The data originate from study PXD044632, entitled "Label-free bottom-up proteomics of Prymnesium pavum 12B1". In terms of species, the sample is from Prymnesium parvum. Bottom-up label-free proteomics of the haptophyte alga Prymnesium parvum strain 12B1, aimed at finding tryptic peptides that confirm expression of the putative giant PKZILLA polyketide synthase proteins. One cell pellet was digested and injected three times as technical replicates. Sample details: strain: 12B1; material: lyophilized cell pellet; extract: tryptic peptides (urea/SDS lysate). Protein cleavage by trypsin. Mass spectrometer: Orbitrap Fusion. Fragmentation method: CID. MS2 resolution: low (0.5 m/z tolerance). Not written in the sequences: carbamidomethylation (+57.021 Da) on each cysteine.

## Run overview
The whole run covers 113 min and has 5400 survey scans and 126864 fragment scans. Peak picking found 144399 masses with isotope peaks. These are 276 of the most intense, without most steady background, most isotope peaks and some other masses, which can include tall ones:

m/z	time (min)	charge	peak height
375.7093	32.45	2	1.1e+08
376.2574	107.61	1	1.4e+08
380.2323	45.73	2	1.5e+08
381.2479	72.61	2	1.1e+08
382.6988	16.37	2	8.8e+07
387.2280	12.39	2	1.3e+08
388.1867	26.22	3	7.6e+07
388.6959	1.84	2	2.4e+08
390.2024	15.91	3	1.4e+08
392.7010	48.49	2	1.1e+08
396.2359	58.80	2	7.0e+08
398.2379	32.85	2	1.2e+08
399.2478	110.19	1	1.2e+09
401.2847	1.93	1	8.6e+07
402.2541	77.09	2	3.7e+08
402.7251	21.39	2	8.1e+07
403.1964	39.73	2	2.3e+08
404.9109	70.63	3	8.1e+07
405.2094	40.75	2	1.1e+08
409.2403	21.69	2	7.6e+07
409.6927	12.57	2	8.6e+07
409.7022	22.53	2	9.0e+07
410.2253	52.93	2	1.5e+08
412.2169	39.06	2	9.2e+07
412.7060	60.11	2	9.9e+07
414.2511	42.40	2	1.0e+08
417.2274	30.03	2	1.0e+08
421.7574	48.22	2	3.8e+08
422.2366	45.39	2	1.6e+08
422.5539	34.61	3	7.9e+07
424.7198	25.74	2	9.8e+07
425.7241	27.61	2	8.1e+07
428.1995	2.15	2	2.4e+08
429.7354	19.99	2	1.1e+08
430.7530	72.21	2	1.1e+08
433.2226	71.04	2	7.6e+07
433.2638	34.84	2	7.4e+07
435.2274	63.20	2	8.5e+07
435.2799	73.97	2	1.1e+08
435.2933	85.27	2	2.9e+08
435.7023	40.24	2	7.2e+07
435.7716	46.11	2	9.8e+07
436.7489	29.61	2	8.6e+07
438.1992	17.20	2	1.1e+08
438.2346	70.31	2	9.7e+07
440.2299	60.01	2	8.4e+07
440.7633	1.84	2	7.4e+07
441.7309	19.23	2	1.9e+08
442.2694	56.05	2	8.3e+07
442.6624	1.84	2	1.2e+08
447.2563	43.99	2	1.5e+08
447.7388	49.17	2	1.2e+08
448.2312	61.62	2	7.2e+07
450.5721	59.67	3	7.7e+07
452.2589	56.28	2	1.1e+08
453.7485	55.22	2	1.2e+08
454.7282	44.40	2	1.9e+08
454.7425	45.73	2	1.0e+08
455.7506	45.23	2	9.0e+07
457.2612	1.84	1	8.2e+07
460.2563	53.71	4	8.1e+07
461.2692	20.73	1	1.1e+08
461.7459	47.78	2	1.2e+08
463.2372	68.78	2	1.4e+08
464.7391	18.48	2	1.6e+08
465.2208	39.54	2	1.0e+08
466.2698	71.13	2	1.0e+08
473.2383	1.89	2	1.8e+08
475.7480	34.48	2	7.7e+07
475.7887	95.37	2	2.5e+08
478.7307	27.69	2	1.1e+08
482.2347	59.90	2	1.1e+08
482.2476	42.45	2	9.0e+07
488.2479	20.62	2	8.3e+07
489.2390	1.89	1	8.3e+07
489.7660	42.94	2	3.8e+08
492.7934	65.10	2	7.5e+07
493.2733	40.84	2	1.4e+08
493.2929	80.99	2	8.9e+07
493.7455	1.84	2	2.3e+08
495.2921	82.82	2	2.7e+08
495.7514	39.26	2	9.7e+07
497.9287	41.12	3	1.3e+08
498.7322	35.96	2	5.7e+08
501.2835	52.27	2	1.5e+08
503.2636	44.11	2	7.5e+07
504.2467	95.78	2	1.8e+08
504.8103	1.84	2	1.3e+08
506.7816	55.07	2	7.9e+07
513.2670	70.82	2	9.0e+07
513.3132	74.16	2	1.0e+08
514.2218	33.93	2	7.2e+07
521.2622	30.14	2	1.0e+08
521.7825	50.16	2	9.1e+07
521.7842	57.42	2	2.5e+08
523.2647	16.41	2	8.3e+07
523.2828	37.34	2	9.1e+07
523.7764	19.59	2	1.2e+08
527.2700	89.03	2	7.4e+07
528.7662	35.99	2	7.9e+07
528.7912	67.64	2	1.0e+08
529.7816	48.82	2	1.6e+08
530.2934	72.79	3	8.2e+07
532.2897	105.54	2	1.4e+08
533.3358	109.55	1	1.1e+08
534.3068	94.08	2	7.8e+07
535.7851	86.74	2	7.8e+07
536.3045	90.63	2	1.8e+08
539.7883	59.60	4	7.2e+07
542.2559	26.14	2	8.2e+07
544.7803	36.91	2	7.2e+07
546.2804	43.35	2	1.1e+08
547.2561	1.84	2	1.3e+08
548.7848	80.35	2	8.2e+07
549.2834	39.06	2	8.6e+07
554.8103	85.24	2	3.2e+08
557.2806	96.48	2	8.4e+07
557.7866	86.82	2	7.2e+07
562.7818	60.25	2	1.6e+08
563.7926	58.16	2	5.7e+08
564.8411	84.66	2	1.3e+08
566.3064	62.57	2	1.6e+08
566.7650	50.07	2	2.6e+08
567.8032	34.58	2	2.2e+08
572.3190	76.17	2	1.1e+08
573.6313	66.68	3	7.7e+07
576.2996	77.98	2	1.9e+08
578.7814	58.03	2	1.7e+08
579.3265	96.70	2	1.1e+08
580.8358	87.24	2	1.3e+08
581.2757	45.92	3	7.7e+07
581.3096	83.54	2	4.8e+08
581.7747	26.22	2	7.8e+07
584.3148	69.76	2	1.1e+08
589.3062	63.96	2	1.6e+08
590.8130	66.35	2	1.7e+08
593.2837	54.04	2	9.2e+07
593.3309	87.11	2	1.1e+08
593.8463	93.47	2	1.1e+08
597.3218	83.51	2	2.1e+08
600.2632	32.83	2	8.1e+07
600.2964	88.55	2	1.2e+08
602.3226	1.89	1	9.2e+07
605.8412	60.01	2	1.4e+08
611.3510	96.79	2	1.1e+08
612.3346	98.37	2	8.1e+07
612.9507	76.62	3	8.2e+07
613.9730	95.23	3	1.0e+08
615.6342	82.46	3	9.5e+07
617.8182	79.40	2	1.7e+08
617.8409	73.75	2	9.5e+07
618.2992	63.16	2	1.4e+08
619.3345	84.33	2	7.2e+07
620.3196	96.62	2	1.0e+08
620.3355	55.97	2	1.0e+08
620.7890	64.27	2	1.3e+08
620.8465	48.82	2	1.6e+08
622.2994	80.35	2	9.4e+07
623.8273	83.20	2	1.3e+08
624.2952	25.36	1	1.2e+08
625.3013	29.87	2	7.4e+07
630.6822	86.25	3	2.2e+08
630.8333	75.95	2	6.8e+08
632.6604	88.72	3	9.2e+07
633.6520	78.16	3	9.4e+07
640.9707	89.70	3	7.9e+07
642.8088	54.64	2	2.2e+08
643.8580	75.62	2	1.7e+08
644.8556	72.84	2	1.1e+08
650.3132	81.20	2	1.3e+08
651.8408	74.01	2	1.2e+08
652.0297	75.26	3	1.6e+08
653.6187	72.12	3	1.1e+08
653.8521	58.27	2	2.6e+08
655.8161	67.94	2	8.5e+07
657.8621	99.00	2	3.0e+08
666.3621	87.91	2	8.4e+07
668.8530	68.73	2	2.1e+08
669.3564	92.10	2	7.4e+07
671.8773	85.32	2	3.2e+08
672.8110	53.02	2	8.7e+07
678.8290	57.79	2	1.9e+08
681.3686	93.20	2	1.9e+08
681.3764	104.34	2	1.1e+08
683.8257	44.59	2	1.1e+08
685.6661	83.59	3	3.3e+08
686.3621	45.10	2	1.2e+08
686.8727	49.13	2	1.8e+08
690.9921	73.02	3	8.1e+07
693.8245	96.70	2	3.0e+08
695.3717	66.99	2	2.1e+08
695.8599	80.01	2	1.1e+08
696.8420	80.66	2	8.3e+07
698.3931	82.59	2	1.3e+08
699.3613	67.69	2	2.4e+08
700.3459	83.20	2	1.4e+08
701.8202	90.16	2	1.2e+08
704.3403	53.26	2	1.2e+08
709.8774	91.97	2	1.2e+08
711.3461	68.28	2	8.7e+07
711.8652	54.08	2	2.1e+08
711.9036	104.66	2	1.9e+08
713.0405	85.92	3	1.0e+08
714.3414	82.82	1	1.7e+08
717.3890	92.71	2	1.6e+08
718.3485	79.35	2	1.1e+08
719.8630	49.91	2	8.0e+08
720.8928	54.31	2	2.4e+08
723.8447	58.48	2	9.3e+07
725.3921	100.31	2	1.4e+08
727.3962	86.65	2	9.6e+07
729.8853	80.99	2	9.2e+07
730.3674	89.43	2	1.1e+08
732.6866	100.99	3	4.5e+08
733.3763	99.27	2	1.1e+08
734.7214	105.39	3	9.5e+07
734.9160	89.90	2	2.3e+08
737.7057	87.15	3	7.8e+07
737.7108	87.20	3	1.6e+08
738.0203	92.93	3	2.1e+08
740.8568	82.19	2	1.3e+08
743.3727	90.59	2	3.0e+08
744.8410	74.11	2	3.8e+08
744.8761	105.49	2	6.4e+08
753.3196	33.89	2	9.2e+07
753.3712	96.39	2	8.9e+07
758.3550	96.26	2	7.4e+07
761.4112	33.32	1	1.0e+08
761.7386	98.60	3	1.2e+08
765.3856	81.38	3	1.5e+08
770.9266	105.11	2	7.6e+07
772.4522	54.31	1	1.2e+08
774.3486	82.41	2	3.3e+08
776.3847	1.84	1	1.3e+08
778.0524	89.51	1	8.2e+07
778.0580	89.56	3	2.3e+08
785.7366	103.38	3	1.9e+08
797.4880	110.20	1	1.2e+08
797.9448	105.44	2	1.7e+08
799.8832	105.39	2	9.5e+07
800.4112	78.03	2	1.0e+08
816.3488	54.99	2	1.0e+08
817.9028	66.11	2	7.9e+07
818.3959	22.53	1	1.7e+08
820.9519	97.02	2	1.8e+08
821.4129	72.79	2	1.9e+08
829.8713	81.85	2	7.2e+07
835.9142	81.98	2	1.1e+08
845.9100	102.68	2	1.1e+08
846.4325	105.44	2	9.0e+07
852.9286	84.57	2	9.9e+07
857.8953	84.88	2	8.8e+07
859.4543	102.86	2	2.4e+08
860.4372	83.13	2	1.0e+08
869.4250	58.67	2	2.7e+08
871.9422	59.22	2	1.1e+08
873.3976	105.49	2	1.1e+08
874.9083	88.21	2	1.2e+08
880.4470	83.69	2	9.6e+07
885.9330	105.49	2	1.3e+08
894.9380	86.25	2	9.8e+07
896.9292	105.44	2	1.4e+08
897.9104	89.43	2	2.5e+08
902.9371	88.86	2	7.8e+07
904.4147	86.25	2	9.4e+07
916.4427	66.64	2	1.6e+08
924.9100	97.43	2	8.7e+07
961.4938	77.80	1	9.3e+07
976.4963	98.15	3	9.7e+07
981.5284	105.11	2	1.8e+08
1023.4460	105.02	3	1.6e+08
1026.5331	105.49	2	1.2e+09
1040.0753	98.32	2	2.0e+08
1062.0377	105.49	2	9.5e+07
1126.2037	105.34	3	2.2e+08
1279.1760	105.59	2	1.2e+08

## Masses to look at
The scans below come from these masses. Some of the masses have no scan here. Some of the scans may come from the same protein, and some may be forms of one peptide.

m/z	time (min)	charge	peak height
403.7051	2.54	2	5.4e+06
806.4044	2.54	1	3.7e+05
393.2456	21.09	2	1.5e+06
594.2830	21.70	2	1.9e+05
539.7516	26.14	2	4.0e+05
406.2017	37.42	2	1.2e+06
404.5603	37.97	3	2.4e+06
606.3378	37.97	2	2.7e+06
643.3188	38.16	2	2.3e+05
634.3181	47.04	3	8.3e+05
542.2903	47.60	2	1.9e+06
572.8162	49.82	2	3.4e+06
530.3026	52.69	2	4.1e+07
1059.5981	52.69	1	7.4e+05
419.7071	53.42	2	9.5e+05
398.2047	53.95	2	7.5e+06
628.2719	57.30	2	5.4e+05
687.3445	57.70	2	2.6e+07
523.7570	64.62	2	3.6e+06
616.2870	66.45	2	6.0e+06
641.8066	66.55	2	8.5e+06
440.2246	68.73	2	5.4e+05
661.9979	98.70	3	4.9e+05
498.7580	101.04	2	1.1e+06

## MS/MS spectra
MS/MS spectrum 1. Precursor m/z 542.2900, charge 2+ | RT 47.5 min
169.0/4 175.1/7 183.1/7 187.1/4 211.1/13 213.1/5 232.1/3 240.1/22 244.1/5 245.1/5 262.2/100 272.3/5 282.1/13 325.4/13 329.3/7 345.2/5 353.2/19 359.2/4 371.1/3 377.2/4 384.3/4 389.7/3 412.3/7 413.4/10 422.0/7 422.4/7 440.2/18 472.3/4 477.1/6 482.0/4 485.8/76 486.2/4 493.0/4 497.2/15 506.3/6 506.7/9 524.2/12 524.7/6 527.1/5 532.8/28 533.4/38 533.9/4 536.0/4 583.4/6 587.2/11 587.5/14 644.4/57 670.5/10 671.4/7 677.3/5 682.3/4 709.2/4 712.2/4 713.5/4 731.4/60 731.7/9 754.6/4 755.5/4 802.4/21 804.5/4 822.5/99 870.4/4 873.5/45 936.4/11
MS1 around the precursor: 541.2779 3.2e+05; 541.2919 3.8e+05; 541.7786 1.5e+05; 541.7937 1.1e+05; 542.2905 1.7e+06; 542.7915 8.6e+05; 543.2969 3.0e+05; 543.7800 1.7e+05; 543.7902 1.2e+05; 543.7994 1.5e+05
Leading candidate: LPAASGPLDSR [99%]
Explained peaks:
175.1	y1+ +R
262.2	y2+ +S
377.2	y3+ +D
587.5	y5+ +PL
644.4	y6+ +G
731.4	y7+ +S
802.4	y8+ +A
873.5	y9+ +A
485.8	y10++ +P
211.1	b2+ +LP
282.1	b3+ +A
353.2	b4+ +A
440.2	b5+ +S
497.2	b6+ +G
822.5	b9+ +PLD
244.1	y2-H2O+
245.1	y2-NH3+
359.2	y3-H2O+
472.3	y4-H2O+
183.1	a2+
325.4	a4+
412.3	a5+
533.4	prec-H2O++

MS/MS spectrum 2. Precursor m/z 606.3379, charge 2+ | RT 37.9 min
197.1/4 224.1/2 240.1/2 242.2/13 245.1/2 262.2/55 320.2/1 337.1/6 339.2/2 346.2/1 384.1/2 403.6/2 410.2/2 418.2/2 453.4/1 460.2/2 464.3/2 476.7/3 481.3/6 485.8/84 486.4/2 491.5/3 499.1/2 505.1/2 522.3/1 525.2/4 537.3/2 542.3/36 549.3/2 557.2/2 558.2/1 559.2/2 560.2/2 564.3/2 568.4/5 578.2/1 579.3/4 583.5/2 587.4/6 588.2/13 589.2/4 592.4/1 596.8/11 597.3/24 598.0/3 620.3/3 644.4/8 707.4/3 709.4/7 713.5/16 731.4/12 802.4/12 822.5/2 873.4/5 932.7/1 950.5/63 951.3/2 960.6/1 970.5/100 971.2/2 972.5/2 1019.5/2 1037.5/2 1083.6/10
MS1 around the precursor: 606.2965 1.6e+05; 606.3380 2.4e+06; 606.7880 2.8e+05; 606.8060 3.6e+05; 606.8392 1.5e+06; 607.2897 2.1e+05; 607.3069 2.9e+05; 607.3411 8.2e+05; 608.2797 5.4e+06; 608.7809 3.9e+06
Against scan 1, the neutral mass is about 128.10 Da heavier. The peaks in common include that scan's y2+, y5+, y6+, y7+, y8+, y9+ and y10++. Shifted by that mass: scan 1's b4+ to 481.3 (b5+ here), b5+ to 568.4 (b6+ here), b9+ to 950.5 (b10+ here).
Leading candidate: KLPAASGPLDSR [99%]
Explained peaks:
262.2	y2+ +SR
587.4	y5+ +PLD
644.4	y6+ +G
731.4	y7+ +S
802.4	y8+ +A
873.4	y9+ +A
970.5	y10+ +P
485.8	y10++
1083.6	y11+ +L
542.3	y11++
242.2	b2+ +KL
481.3	b5+ +PAA
568.4	b6+ +S
950.5	b10+
245.1	y2-NH3+
713.5	y7-H2O+
476.7	y10-H2O++
464.3	b5-NH3+

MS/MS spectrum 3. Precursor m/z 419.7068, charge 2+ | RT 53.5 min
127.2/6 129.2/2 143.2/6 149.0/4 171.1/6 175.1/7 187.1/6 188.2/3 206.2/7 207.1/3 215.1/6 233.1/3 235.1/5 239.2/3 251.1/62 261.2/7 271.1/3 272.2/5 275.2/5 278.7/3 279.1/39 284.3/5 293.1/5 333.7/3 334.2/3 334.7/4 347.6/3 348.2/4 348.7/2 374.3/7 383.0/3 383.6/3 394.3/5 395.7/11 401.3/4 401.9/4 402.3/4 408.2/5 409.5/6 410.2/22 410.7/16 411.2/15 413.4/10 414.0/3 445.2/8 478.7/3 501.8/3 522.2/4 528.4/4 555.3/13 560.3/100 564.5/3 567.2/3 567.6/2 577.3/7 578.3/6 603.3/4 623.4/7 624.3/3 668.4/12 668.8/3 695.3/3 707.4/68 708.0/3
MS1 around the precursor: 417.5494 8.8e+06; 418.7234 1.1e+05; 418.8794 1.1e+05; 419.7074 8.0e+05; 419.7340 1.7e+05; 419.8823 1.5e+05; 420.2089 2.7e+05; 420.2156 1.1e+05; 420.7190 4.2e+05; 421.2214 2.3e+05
Leading candidate: MFDALNK [98%]
Explained peaks:
374.3	y3+ +LNK
445.2	y4+ +A
560.3	y5+ +D
707.4	y6+ +F
279.1	b2+ +MF
129.2	y1-H2O+
251.1	a2+
410.7	prec-H2O++

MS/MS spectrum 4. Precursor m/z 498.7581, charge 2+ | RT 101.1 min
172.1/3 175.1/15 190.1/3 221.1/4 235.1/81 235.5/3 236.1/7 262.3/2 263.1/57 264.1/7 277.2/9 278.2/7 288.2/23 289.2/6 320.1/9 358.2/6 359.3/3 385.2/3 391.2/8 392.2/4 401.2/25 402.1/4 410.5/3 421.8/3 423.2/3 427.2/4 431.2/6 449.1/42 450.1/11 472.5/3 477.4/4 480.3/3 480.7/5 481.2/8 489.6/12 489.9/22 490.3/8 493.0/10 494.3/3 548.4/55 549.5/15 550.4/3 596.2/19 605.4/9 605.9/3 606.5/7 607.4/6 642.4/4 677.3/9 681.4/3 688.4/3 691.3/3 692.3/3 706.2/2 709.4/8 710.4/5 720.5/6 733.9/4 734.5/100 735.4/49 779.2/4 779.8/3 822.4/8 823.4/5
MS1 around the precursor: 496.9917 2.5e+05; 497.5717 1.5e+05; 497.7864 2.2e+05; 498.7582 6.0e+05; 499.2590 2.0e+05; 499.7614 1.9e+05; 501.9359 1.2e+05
Leading candidate: DFGEFILR [99%]
Explained peaks:
175.1	y1+ +R
288.2	y2+ +L
401.2	y3+ +I
548.4	y4+ +F
677.3	y5+ +E
734.5	y6+ +G
263.1	b2+ +DF
320.1	b3+ +G
449.1	b4+ +E
596.2	b5+ +F
709.4	b6+ +I
822.4	b7+ +L
431.2	b4-H2O+
691.3	b6-H2O+
235.1	a2+
489.9	prec-H2O++
402.1	y3+ isotope
450.1	b4+ isotope
549.5	y4+ isotope
735.4	y6+ isotope

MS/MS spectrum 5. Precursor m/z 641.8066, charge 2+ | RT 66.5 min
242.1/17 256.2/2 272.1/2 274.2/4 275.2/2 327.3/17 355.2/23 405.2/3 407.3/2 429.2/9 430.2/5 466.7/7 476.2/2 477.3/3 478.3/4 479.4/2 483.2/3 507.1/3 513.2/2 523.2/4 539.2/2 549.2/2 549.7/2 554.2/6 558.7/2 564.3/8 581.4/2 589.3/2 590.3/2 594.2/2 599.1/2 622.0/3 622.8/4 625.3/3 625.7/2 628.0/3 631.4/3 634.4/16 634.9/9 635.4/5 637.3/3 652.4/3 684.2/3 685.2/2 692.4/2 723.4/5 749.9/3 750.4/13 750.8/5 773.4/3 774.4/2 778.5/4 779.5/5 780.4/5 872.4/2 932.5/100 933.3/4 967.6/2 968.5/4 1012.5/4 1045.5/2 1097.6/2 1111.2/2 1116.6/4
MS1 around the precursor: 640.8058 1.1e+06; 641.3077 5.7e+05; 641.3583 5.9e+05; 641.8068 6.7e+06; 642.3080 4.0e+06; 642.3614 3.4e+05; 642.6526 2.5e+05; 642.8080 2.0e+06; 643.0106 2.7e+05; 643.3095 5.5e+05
Leading candidate: no confident match

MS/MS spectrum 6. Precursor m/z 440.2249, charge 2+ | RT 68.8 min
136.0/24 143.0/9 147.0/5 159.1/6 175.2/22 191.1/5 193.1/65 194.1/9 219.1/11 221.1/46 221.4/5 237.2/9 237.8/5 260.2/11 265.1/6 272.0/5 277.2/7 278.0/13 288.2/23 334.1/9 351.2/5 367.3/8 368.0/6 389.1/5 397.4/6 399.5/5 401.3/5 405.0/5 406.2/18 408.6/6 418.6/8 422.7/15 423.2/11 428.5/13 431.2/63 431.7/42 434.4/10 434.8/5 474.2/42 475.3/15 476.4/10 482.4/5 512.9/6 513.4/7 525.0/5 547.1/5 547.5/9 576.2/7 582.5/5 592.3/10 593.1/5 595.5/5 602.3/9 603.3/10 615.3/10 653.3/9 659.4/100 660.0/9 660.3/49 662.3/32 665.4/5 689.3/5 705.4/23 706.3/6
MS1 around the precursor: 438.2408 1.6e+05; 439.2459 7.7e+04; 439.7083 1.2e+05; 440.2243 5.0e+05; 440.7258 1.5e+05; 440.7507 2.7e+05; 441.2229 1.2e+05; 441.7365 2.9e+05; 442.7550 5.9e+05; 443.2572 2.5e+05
Leading candidate: GYGQWLR [98%]
Explained peaks:
175.2	y1+ +R
288.2	y2+ +L
474.2	y3+ +W
602.3	y4+ +Q
659.4	y5+ +G
221.1	b2+ +GY
278.0	b3+ +G
406.2	b4+ +Q
592.3	b5+ +W
705.4	b6+ +L
260.2	b3-H2O+
389.1	b4-NH3+
193.1	a2+
431.2	prec-H2O++
136.0	Y immonium
159.1	W immonium
475.3	y3+ isotope
706.3	b6+ isotope

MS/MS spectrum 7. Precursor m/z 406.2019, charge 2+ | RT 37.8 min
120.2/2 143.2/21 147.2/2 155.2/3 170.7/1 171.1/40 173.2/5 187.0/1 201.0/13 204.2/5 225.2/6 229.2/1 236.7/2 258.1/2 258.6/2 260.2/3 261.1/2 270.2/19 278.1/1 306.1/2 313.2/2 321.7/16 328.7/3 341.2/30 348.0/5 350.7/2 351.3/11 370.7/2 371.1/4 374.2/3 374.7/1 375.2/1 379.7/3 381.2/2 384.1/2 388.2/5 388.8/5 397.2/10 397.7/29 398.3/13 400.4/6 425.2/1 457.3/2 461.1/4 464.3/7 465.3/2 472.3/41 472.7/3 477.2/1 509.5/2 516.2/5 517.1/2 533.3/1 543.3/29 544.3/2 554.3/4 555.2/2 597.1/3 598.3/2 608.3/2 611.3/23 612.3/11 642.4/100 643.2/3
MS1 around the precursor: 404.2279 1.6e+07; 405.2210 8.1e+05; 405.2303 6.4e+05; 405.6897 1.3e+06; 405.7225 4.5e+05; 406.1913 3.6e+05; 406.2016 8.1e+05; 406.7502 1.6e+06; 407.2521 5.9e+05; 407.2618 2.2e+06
Leading candidate: AEM[Oxidation]IFGK [99%]
Explained peaks:
204.2	y2+ +GK
351.3	y3+ +F
464.3	y4+ +I
611.3	y5+ +M[Oxidation]
201.0	b2+ +AE
348.0	b3+ +M[Oxidation]
461.1	b4+ +I
608.3	b5+ +F
173.2	a2+
397.2	prec-H2O++
465.3	y4+ isotope
612.3	y5+ isotope

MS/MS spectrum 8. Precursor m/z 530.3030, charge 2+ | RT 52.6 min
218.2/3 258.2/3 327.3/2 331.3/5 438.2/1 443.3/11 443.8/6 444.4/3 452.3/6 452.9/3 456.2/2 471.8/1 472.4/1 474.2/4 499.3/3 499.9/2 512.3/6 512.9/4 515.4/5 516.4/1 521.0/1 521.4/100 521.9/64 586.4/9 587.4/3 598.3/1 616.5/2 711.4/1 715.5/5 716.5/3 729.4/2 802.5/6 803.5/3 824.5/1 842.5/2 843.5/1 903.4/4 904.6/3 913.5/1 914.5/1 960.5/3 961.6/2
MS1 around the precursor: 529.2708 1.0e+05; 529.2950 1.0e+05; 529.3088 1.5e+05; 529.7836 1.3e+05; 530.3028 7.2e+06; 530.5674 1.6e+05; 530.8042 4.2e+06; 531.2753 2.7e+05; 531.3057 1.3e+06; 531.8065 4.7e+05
Leading candidate: VGTSEAALLAK [99%]
Explained peaks:
218.2	y2+ +AK
331.3	y3+ +L
515.4	y5+ +AL
586.4	y6+ +A
715.5	y7+ +E
802.5	y8+ +S
452.3	y9++ +T
960.5	y10+ +G
258.2	b3+ +VGT
474.2	b5+ +SE
729.4	b8+ +AAL
842.5	b9+ +L
913.5	b10+ +A
443.3	y9-H2O++
327.3	b4-H2O+
456.2	b5-H2O+
598.3	b7-H2O+
711.4	b8-H2O+
824.5	b9-H2O+
521.4	prec-H2O++
516.4	y5+ isotope
587.4	y6+ isotope
716.5	y7+ isotope
803.5	y8+ isotope
843.5	b9+ isotope
961.6	y10+ isotope

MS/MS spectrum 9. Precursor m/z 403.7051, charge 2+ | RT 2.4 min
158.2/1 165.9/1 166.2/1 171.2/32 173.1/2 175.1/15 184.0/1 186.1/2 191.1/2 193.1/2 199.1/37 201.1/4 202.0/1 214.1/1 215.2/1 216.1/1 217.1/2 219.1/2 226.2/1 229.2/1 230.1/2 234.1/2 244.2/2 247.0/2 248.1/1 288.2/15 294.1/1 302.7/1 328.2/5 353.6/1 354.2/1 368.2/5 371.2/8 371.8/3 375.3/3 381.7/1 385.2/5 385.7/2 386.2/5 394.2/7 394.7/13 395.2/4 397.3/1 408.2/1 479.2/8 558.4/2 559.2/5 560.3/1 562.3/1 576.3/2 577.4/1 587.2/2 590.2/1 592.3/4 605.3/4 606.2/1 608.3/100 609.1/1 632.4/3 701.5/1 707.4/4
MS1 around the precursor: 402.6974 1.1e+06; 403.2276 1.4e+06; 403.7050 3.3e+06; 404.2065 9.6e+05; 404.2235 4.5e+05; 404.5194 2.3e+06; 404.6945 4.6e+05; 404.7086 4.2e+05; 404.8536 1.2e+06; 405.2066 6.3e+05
Leading candidate: VVEACTK [99%]
Explained peaks:
479.2	y4+
608.3	y5+ +E
707.4	y6+ +V
199.1	b2+ +VV
328.2	b3+ +E
559.2	b5+ +AC
171.2	a2+
371.2	a4+
632.4	a6+
394.7	prec-H2O++
560.3	b5+ isotope

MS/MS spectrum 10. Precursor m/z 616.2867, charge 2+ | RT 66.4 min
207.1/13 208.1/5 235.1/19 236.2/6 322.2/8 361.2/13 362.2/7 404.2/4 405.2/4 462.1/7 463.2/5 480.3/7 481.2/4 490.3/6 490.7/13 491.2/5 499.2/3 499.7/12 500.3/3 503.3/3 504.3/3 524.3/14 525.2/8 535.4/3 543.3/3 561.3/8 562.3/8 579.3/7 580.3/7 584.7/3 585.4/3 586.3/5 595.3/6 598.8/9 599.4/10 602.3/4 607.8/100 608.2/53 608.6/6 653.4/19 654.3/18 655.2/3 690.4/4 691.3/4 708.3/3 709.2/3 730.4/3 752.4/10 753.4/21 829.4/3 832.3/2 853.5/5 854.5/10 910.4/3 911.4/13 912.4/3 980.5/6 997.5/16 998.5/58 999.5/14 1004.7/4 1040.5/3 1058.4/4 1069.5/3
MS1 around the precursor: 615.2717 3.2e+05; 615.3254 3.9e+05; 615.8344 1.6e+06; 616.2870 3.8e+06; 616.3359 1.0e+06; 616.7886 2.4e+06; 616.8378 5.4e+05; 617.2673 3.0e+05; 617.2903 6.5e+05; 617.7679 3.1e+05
Leading candidate: YASGTVEYWR [99%]
Explained peaks:
524.3	y3+ +YWR
653.4	y4+ +E
752.4	y5+ +V
910.4	y7+ +GT
997.5	y8+ +S
499.7	y8++
235.1	b2+ +YA
322.2	b3+ +S
480.3	b5+ +GT
579.3	b6+ +V
708.3	b7+ +E
980.5	y8-NH3+
561.3	b6-H2O+
562.3	b6-NH3+
690.4	b7-H2O+
207.1	a2+
361.2	y2+ or b4-H2O+
607.8	prec-H2O++
608.2	prec-NH3++

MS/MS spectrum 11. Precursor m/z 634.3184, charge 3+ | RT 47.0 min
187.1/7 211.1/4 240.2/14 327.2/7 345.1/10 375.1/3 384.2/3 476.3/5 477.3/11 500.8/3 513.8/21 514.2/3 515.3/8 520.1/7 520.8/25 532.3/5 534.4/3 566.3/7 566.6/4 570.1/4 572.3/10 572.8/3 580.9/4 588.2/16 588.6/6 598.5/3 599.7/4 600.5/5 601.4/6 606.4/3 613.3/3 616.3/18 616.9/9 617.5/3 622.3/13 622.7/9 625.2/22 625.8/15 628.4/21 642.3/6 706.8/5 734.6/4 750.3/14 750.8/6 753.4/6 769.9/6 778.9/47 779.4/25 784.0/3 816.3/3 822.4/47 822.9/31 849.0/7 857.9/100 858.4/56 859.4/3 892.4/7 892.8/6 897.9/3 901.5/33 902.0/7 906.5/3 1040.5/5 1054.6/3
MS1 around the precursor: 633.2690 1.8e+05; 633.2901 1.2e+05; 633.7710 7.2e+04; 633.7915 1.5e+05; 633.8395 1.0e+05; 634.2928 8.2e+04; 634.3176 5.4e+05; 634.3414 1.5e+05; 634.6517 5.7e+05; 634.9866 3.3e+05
Leading candidate: VSASGSEPADLASEPEVKK [99%]
Explained peaks:
600.5	y5+
750.3	y14++
778.9	y15++ +G
822.4	y16++ +S
857.9	y17++ +A
572.3	y17+++
187.1	b2+ +VS
345.1	b4+ +AS
240.2	b3-H2O+
327.2	b4-H2O+
384.2	b5-H2O+
901.5	y18++ or b10+
628.4	prec-H2O+++

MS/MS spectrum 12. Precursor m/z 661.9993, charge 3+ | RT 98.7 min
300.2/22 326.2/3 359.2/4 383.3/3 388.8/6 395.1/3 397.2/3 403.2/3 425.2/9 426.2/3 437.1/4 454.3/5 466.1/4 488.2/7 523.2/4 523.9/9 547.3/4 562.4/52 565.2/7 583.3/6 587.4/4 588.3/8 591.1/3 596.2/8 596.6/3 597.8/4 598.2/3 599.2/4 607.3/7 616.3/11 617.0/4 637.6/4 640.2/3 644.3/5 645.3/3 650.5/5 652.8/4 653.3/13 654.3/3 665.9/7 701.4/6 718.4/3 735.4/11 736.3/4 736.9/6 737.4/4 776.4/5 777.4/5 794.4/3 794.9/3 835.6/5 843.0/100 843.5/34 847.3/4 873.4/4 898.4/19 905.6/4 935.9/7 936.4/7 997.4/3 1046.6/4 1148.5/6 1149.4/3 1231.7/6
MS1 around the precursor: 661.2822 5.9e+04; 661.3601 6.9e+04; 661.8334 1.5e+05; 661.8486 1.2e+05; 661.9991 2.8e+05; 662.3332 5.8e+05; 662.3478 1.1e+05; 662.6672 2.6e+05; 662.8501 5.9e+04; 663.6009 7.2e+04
Leading candidate: LGEPDAAVPYFEQALHAR [99%]
Explained peaks:
383.3	y3+ +HAR
1231.7	y10+
616.3	y10++
665.9	y11++ +V
843.0	y15++
562.4	y15+++
300.2	b3+ +LGE
397.2	b4+ +P
583.3	b6+ +DA
905.6	b17++
898.4	y16-H2O++
735.4	b8-H2O+
736.3	b8-H2O+ isotope

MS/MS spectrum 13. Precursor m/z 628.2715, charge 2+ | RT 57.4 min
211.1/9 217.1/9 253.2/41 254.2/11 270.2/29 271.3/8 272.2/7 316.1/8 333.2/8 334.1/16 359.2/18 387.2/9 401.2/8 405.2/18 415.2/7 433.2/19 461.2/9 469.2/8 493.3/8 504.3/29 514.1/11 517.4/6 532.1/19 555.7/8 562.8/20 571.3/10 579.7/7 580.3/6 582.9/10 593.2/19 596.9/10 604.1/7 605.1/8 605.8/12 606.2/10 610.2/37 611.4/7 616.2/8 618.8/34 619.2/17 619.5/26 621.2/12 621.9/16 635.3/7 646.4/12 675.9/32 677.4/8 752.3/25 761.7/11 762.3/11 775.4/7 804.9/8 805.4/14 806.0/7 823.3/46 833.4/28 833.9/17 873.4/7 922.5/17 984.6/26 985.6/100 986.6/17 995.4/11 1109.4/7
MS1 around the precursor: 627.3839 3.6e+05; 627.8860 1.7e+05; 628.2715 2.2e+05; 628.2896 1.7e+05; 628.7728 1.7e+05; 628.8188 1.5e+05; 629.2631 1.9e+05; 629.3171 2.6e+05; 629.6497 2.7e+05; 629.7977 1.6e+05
Leading candidate: ADFVAMCEANK [99%]
Explained peaks:
461.2	y4+
621.2	y5+ +C
752.3	y6+ +M
823.3	y7+ +A
922.5	y8+ +V
334.1	b3+ +ADF
433.2	b4+ +V
504.3	b5+ +A
635.3	b6+ +M
995.4	b9+ +CEA
1109.4	b10+ +N
316.1	b3-H2O+
415.2	b4-H2O+
405.2	a4+
618.8	prec-H2O++

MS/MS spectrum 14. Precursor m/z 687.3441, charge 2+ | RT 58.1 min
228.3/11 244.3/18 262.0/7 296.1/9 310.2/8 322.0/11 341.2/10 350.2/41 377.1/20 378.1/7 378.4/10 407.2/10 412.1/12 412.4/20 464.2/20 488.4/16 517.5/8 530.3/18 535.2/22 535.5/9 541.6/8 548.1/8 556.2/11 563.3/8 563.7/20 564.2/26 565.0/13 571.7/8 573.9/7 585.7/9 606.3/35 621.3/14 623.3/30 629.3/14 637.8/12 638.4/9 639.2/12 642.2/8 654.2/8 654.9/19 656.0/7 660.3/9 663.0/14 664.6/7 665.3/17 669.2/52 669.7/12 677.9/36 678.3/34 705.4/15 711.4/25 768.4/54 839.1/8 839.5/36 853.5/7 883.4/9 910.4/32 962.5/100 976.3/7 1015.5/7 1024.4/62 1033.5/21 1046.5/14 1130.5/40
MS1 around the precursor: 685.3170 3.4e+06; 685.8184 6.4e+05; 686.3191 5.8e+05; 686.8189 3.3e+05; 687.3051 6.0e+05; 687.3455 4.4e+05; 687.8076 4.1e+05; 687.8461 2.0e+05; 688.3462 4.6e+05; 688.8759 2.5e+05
Leading candidate: AGVIAPCSCTIPK [98%]
Explained peaks:
244.3	y2+ +PK
705.4	y6+
962.5	y8+ +PC
1033.5	y9+ +A
517.5	y9++
573.9	y10++ +I
623.3	y11++ +V
228.3	b3+ +AGV
341.2	b4+ +I
412.4	b5+ +A
669.2	b7+ +PC
1130.5	b11+
1015.5	y9-H2O+
677.9	prec-H2O++

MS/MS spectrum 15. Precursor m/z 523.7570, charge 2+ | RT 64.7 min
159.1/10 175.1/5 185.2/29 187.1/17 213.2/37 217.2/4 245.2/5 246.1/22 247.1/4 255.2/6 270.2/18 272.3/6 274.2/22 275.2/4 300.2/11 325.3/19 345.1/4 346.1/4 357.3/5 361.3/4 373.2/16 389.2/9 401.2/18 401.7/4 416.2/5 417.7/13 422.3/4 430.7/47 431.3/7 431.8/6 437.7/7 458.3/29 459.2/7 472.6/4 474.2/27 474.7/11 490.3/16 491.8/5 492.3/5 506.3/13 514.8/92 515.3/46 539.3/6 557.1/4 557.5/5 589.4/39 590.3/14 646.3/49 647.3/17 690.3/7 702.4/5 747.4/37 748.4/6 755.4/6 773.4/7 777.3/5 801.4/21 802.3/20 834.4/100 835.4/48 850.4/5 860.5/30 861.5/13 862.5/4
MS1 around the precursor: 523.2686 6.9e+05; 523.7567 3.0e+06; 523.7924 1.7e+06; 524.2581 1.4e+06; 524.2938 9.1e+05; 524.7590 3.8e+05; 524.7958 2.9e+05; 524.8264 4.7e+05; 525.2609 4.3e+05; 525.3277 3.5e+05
Leading candidate: VLGMGPMDAR [99%]
Explained peaks:
175.1	y1+ +R
246.1	y2+ +A
361.3	y3+ +D
492.3	y4+ +M
589.4	y5+ +P
646.3	y6+ +G
777.3	y7+ +M
389.2	y7++
834.4	y8+ +G
417.7	y8++
213.2	b2+ +VL
270.2	b3+ +G
401.2	b4+ +M
458.3	b5+ +G
801.4	b8+ +PMD
185.2	a2+
373.2	a4+
773.4	a8+
474.2	y4-H2O+ or y9++
514.8	prec-H2O++
459.2	b5+ isotope
590.3	y5+ isotope
647.3	y6+ isotope
835.4	y8+ isotope

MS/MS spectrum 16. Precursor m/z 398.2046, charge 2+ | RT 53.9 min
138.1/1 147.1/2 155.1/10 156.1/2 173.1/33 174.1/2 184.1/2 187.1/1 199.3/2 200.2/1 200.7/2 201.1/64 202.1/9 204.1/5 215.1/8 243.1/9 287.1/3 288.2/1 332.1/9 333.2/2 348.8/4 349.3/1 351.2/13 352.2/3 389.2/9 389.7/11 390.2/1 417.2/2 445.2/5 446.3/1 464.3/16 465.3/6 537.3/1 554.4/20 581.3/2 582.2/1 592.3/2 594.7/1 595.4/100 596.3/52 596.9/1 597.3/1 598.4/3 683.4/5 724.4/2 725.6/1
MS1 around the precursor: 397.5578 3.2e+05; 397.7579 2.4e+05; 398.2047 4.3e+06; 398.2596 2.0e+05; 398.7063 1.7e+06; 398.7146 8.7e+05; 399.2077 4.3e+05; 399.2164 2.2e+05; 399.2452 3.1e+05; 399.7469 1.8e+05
Against scan 7, this peptide measures about 15.99 Da lighter. Shared peaks include scan 7's b2+, y2+, y3+ and y4+. Moved by the same mass: that scan's b3+ to 332.1, b4+ to 445.2, b5+ to 592.3, y5+ to 595.4.
Leading candidate: AEMIFGK [99%]
Explained peaks:
147.1	y1+ +K
204.1	y2+ +G
351.2	y3+ +F
464.3	y4+ +I
595.4	y5+ +M
201.1	b2+ +AE
332.1	b3+ +M
445.2	b4+ +I
592.3	b5+ +F
173.1	a2+
389.2	prec-H2O++
352.2	y3+ isotope
465.3	y4+ isotope
596.3	y5+ isotope

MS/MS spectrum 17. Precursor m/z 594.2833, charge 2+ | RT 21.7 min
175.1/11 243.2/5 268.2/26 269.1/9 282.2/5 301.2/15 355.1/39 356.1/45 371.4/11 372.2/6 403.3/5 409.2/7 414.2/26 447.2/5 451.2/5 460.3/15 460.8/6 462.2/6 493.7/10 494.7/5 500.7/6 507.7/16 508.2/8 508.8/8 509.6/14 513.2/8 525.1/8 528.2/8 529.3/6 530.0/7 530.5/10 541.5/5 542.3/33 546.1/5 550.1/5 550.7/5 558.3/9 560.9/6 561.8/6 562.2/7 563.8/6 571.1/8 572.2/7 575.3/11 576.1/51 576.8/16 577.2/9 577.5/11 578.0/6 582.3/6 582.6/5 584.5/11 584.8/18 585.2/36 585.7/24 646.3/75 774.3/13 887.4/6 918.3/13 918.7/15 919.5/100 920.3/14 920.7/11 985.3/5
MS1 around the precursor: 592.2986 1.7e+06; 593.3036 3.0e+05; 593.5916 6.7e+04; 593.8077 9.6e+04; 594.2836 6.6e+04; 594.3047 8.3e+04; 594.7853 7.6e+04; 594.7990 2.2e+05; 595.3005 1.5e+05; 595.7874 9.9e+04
Leading candidate: GNEIQPSSEAR [99%]
Explained peaks:
175.1	y1+ +R
462.2	y4+ +SEA
646.3	y6+ +PS
774.3	y7+ +Q
887.4	y8+ +I
301.2	b3+ +GNE
414.2	b4+ +I
542.3	b5+ +Q
525.1	b5-NH3+
585.2	prec-H2O++

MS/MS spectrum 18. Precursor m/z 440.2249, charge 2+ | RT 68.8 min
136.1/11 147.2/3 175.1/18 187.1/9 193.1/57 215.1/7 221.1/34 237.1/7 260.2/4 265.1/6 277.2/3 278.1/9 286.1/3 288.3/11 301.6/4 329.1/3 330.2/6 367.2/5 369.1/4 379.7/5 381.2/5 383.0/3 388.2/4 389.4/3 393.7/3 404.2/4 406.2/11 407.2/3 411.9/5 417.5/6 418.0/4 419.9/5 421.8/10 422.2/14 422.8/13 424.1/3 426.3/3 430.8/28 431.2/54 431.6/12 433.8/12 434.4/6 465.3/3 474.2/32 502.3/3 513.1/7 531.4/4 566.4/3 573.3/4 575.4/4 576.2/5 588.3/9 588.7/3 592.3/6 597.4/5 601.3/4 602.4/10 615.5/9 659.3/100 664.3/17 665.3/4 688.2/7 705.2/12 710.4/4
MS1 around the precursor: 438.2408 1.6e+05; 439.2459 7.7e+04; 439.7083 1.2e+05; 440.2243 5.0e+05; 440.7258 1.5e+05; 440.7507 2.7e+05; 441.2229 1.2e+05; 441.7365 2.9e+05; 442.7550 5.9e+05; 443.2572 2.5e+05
The same precursor as scan 6 and at about the same time. Shared peaks include that scan's b4+, b5+, b6+, y1+, y2+, y3+, y4+ and y5+.
Leading candidate: GYGQWLR [99%]
Explained peaks:
175.1	y1+ +R
288.3	y2+ +L
474.2	y3+ +W
602.4	y4+ +Q
659.3	y5+ +G
221.1	b2+ +GY
278.1	b3+ +G
406.2	b4+ +Q
592.3	b5+ +W
705.2	b6+ +L
260.2	b3-H2O+
388.2	b4-H2O+
193.1	a2+
431.2	prec-H2O++
136.1	Y immonium
407.2	b4+ isotope

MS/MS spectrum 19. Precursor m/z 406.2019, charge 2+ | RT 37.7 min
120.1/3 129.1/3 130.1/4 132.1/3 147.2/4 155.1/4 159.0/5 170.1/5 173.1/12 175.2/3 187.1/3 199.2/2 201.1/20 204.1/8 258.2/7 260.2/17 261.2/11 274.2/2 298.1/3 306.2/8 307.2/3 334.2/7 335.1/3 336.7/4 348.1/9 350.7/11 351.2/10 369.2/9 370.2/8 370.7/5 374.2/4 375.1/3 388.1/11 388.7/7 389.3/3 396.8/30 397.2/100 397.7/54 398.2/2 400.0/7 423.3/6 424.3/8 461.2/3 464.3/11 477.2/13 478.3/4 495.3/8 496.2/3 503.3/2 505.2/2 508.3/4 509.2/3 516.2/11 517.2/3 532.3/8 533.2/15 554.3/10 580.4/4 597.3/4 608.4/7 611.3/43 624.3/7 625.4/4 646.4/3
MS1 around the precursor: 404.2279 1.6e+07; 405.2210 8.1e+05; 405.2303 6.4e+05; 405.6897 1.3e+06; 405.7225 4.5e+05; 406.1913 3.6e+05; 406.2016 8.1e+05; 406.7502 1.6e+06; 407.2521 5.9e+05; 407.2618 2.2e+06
Same precursor as scan 7 and at about the same time. Shared peaks include that scan's b2+, b3+, b4+, b5+, y2+, y3+, y4+ and y5+.
Leading candidate: AEM[Oxidation]IFGK [99%]
Explained peaks:
147.2	y1+ +K
204.1	y2+ +G
351.2	y3+ +F
464.3	y4+ +I
611.3	y5+ +M[Oxidation]
201.1	b2+ +AE
348.1	b3+ +M[Oxidation]
461.2	b4+ +I
608.4	b5+ +F
129.1	y1-H2O+
130.1	y1-NH3+
187.1	y2-NH3+
334.2	y3-NH3+
173.1	a2+
397.2	prec-H2O++
120.1	F immonium

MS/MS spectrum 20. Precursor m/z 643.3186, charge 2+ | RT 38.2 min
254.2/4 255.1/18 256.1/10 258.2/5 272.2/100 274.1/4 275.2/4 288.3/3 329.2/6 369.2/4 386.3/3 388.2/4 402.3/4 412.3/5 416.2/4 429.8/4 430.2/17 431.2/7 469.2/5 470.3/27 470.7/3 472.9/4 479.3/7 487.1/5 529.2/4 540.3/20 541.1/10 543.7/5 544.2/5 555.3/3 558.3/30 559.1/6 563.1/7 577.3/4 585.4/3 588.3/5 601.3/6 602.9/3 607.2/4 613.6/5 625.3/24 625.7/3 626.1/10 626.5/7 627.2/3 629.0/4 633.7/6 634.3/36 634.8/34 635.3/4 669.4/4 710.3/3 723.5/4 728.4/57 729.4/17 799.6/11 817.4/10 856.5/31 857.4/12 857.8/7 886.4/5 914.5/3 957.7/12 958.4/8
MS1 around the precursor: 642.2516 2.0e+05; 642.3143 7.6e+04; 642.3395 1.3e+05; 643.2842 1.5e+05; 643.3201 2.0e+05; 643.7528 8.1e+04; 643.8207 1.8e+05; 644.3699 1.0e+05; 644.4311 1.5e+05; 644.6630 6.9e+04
Leading candidate: AAGETGAPEEVVR [99%]
Explained peaks:
274.1	y2+ +VR
728.4	y6+
799.6	y7+ +A
856.5	y8+ +G
957.7	y9+ +T
479.3	y9++
329.2	b4+
430.2	b5+ +T
558.3	b7+ +GA
412.3	b5-H2O+
469.2	b6-H2O+
540.3	b7-H2O+
402.3	a5+
634.3	prec-H2O++
559.1	b7+ isotope
729.4	y6+ isotope
857.4	y8+ isotope

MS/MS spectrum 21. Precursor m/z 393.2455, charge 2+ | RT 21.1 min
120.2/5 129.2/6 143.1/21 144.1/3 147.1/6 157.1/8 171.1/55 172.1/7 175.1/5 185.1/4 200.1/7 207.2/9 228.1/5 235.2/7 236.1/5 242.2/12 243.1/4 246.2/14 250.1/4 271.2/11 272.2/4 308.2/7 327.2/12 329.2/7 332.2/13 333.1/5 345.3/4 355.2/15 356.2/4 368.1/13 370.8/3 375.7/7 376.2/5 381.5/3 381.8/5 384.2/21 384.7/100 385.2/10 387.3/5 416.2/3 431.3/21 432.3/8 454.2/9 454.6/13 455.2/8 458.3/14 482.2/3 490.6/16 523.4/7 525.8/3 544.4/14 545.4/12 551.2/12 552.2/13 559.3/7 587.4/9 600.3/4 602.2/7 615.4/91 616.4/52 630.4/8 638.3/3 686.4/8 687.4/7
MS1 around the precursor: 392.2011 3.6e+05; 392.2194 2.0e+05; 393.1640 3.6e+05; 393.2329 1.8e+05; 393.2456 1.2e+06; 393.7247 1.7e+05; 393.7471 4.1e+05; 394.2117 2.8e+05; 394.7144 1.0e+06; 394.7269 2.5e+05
Leading candidate: VAAIVGQK [99%]
Explained peaks:
147.1	y1+ +K
332.2	y3+ +GQ
431.3	y4+ +V
544.4	y5+ +I
615.4	y6+ +A
308.2	y6++
686.4	y7+ +A
171.1	b2+ +VA
242.2	b3+ +A
355.2	b4+ +I
454.2	b5+ +V
143.1	a2+
327.2	a4+
384.7	prec-H2O++
356.2	b4+ isotope
432.3	y4+ isotope

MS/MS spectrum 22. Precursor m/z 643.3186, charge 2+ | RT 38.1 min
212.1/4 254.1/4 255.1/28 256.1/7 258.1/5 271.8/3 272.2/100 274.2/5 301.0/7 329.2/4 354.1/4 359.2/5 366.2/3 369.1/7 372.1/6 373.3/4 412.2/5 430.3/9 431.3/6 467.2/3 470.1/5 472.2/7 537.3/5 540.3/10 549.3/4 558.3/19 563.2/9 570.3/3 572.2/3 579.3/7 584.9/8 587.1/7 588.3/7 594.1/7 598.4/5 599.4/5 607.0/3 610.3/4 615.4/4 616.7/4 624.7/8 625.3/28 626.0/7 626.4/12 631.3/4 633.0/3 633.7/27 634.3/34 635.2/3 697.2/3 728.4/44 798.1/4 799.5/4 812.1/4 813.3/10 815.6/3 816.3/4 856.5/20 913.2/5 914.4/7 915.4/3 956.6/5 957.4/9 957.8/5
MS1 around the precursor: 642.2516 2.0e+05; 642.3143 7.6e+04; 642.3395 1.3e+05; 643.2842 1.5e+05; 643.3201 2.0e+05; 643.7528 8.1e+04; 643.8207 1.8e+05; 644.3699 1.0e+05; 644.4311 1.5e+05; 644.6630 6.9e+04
Same precursor as scan 20 and at about the same time. Recurring here: that scan's b4+, b5+, b7+, y2+, y6+, y7+, y8+ and y9+.
Leading candidate: AAGETGAPEEVVR [99%]
Explained peaks:
274.2	y2+ +VR
373.3	y3+ +V
631.3	y5+ +EE
728.4	y6+ +P
799.5	y7+ +A
856.5	y8+ +G
957.4	y9+ +T
329.2	b4+
430.3	b5+ +T
558.3	b7+ +GA
412.2	b5-H2O+
540.3	b7-H2O+
634.3	prec-H2O++

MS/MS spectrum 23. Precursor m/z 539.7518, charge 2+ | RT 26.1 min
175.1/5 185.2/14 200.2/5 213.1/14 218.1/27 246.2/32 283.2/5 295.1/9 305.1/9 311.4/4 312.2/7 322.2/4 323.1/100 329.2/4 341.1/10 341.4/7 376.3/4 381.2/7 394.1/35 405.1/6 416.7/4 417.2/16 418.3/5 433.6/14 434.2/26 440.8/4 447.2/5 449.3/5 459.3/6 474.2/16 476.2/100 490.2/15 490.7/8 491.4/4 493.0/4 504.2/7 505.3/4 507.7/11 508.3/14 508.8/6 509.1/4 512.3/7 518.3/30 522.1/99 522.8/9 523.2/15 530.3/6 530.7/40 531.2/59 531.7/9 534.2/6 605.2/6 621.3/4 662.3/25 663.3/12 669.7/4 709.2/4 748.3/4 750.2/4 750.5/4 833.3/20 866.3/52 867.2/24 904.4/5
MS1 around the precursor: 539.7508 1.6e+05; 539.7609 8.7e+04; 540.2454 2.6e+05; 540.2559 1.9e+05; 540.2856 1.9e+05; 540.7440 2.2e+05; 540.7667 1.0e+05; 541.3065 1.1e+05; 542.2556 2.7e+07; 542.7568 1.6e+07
Relative to scan 15, the neutral mass is about 31.99 Da heavier. Recurring here: scan 15's b2+, y1+ and y2+. Moved by the same mass, divided by the ion's charge: that scan's b8+ to 833.3, y8+ to 866.3, y8++ to 434.2.
Leading candidate: VLGM[Oxidation]GPM[Oxidation]DAR [99%]
Explained peaks:
175.1	y1+ +R
246.2	y2+ +A
508.3	y4+ +M[Oxidation]D
605.2	y5+ +P
662.3	y6+ +G
866.3	y8+ +GM[Oxidation]
434.2	y8++
213.1	b2+ +VL
417.2	b4+ +GM[Oxidation]
474.2	b5+ +G
833.3	b8+ +PM[Oxidation]D
904.4	b9+ +A
185.2	a2+
490.2	y9++ or y4-H2O+
531.2	prec-H2O++
418.3	b4+ isotope
663.3	y6+ isotope
867.2	y8+ isotope

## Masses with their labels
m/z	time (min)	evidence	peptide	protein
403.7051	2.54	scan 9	VVEACTK	Uncharacterized protein (A0AB34KDY1)
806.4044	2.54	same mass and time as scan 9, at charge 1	VVEACTK	Uncharacterized protein (A0AB34KDY1)
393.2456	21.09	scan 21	VAAIVGQK	Ankyrin repeat protein (A0AB34IVI6)
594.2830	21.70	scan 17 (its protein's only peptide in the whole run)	GNEIQPSSEAR	Uncharacterized protein (A0AB34ILY2) (rests on one peptide)
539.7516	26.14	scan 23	VLGM[Oxidation]GPM[Oxidation]DAR	Uncharacterized protein (A0AB34KDY1)
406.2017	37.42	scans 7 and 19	AEM[Oxidation]IFGK	60S acidic ribosomal protein P0 (A0AB34JZA0)
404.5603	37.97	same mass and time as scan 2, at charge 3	KLPAASGPLDSR	Uncharacterized protein (A0AB34KDY1)
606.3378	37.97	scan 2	KLPAASGPLDSR	Uncharacterized protein (A0AB34KDY1)
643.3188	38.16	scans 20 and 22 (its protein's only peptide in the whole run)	AAGETGAPEEVVR	Uncharacterized protein (A0AB34JXB7) (rests on one peptide)
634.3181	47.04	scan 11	VSASGSEPADLASEPEVKK	Ankyrin repeat protein (A0AB34IVI6)
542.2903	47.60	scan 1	LPAASGPLDSR	Uncharacterized protein (A0AB34KDY1)
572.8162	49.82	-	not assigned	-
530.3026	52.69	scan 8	VGTSEAALLAK	60S acidic ribosomal protein P0 (A0AB34JZA0)
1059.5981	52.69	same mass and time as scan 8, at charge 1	VGTSEAALLAK	60S acidic ribosomal protein P0 (A0AB34JZA0)
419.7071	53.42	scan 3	MFDALNK	ARMET C-terminal domain-containing protein (A0AB34IID2)
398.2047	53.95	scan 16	AEMIFGK	60S acidic ribosomal protein P0 (A0AB34JZA0)
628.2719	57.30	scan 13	ADFVAMCEANK	ARMET C-terminal domain-containing protein (A0AB34IID2)
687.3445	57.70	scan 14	AGVIAPCSCTIPK	60S acidic ribosomal protein P0 (A0AB34JZA0)
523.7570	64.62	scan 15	VLGMGPMDAR	Uncharacterized protein (A0AB34KDY1)
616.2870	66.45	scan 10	YASGTVEYWR	Uncharacterized protein (A0AB34KDY1)
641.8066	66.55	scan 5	not assigned	-
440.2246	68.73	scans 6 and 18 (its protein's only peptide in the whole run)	GYGQWLR	Elongation of fatty acids protein (A0AB34JJG0) (rests on one peptide)
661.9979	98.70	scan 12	LGEPDAAVPYFEQALHAR	Tetratricopeptide repeat protein (A0AB34JZU5)
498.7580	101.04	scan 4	DFGEFILR	Tetratricopeptide repeat protein (A0AB34JZU5)

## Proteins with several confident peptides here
- Scans 1, 2, 9, 10, 15 and 23: 5 peptides of Uncharacterized protein (AB1Y20_001520, A0AB34KDY1). These scans cover residues 74-85, 107-113, 146-155 and 247-256 of its 265 residues.
- Scans 3 and 13: 2 peptides of ARMET C-terminal domain-containing protein (AB1Y20_011769, A0AB34IID2). These scans cover residues 46-56 and 162-168 of its 190 residues.
- Scans 4 and 12: 2 peptides of Tetratricopeptide repeat protein (AB1Y20_020602, A0AB34JZU5). These scans cover residues 236-253 and 261-268 of its 281 residues.
- Scans 7, 8, 14, 16 and 19: 3 peptides of 60S acidic ribosomal protein P0 (AB1Y20_015062, A0AB34JZA0). These scans cover residues 48-54, 112-124 and 166-176 of its 316 residues.
- Scans 11 and 21: 2 peptides of Ankyrin repeat protein (AB1Y20_008051, A0AB34IVI6). These scans cover residues 337-355 and 416-423 of its 470 residues.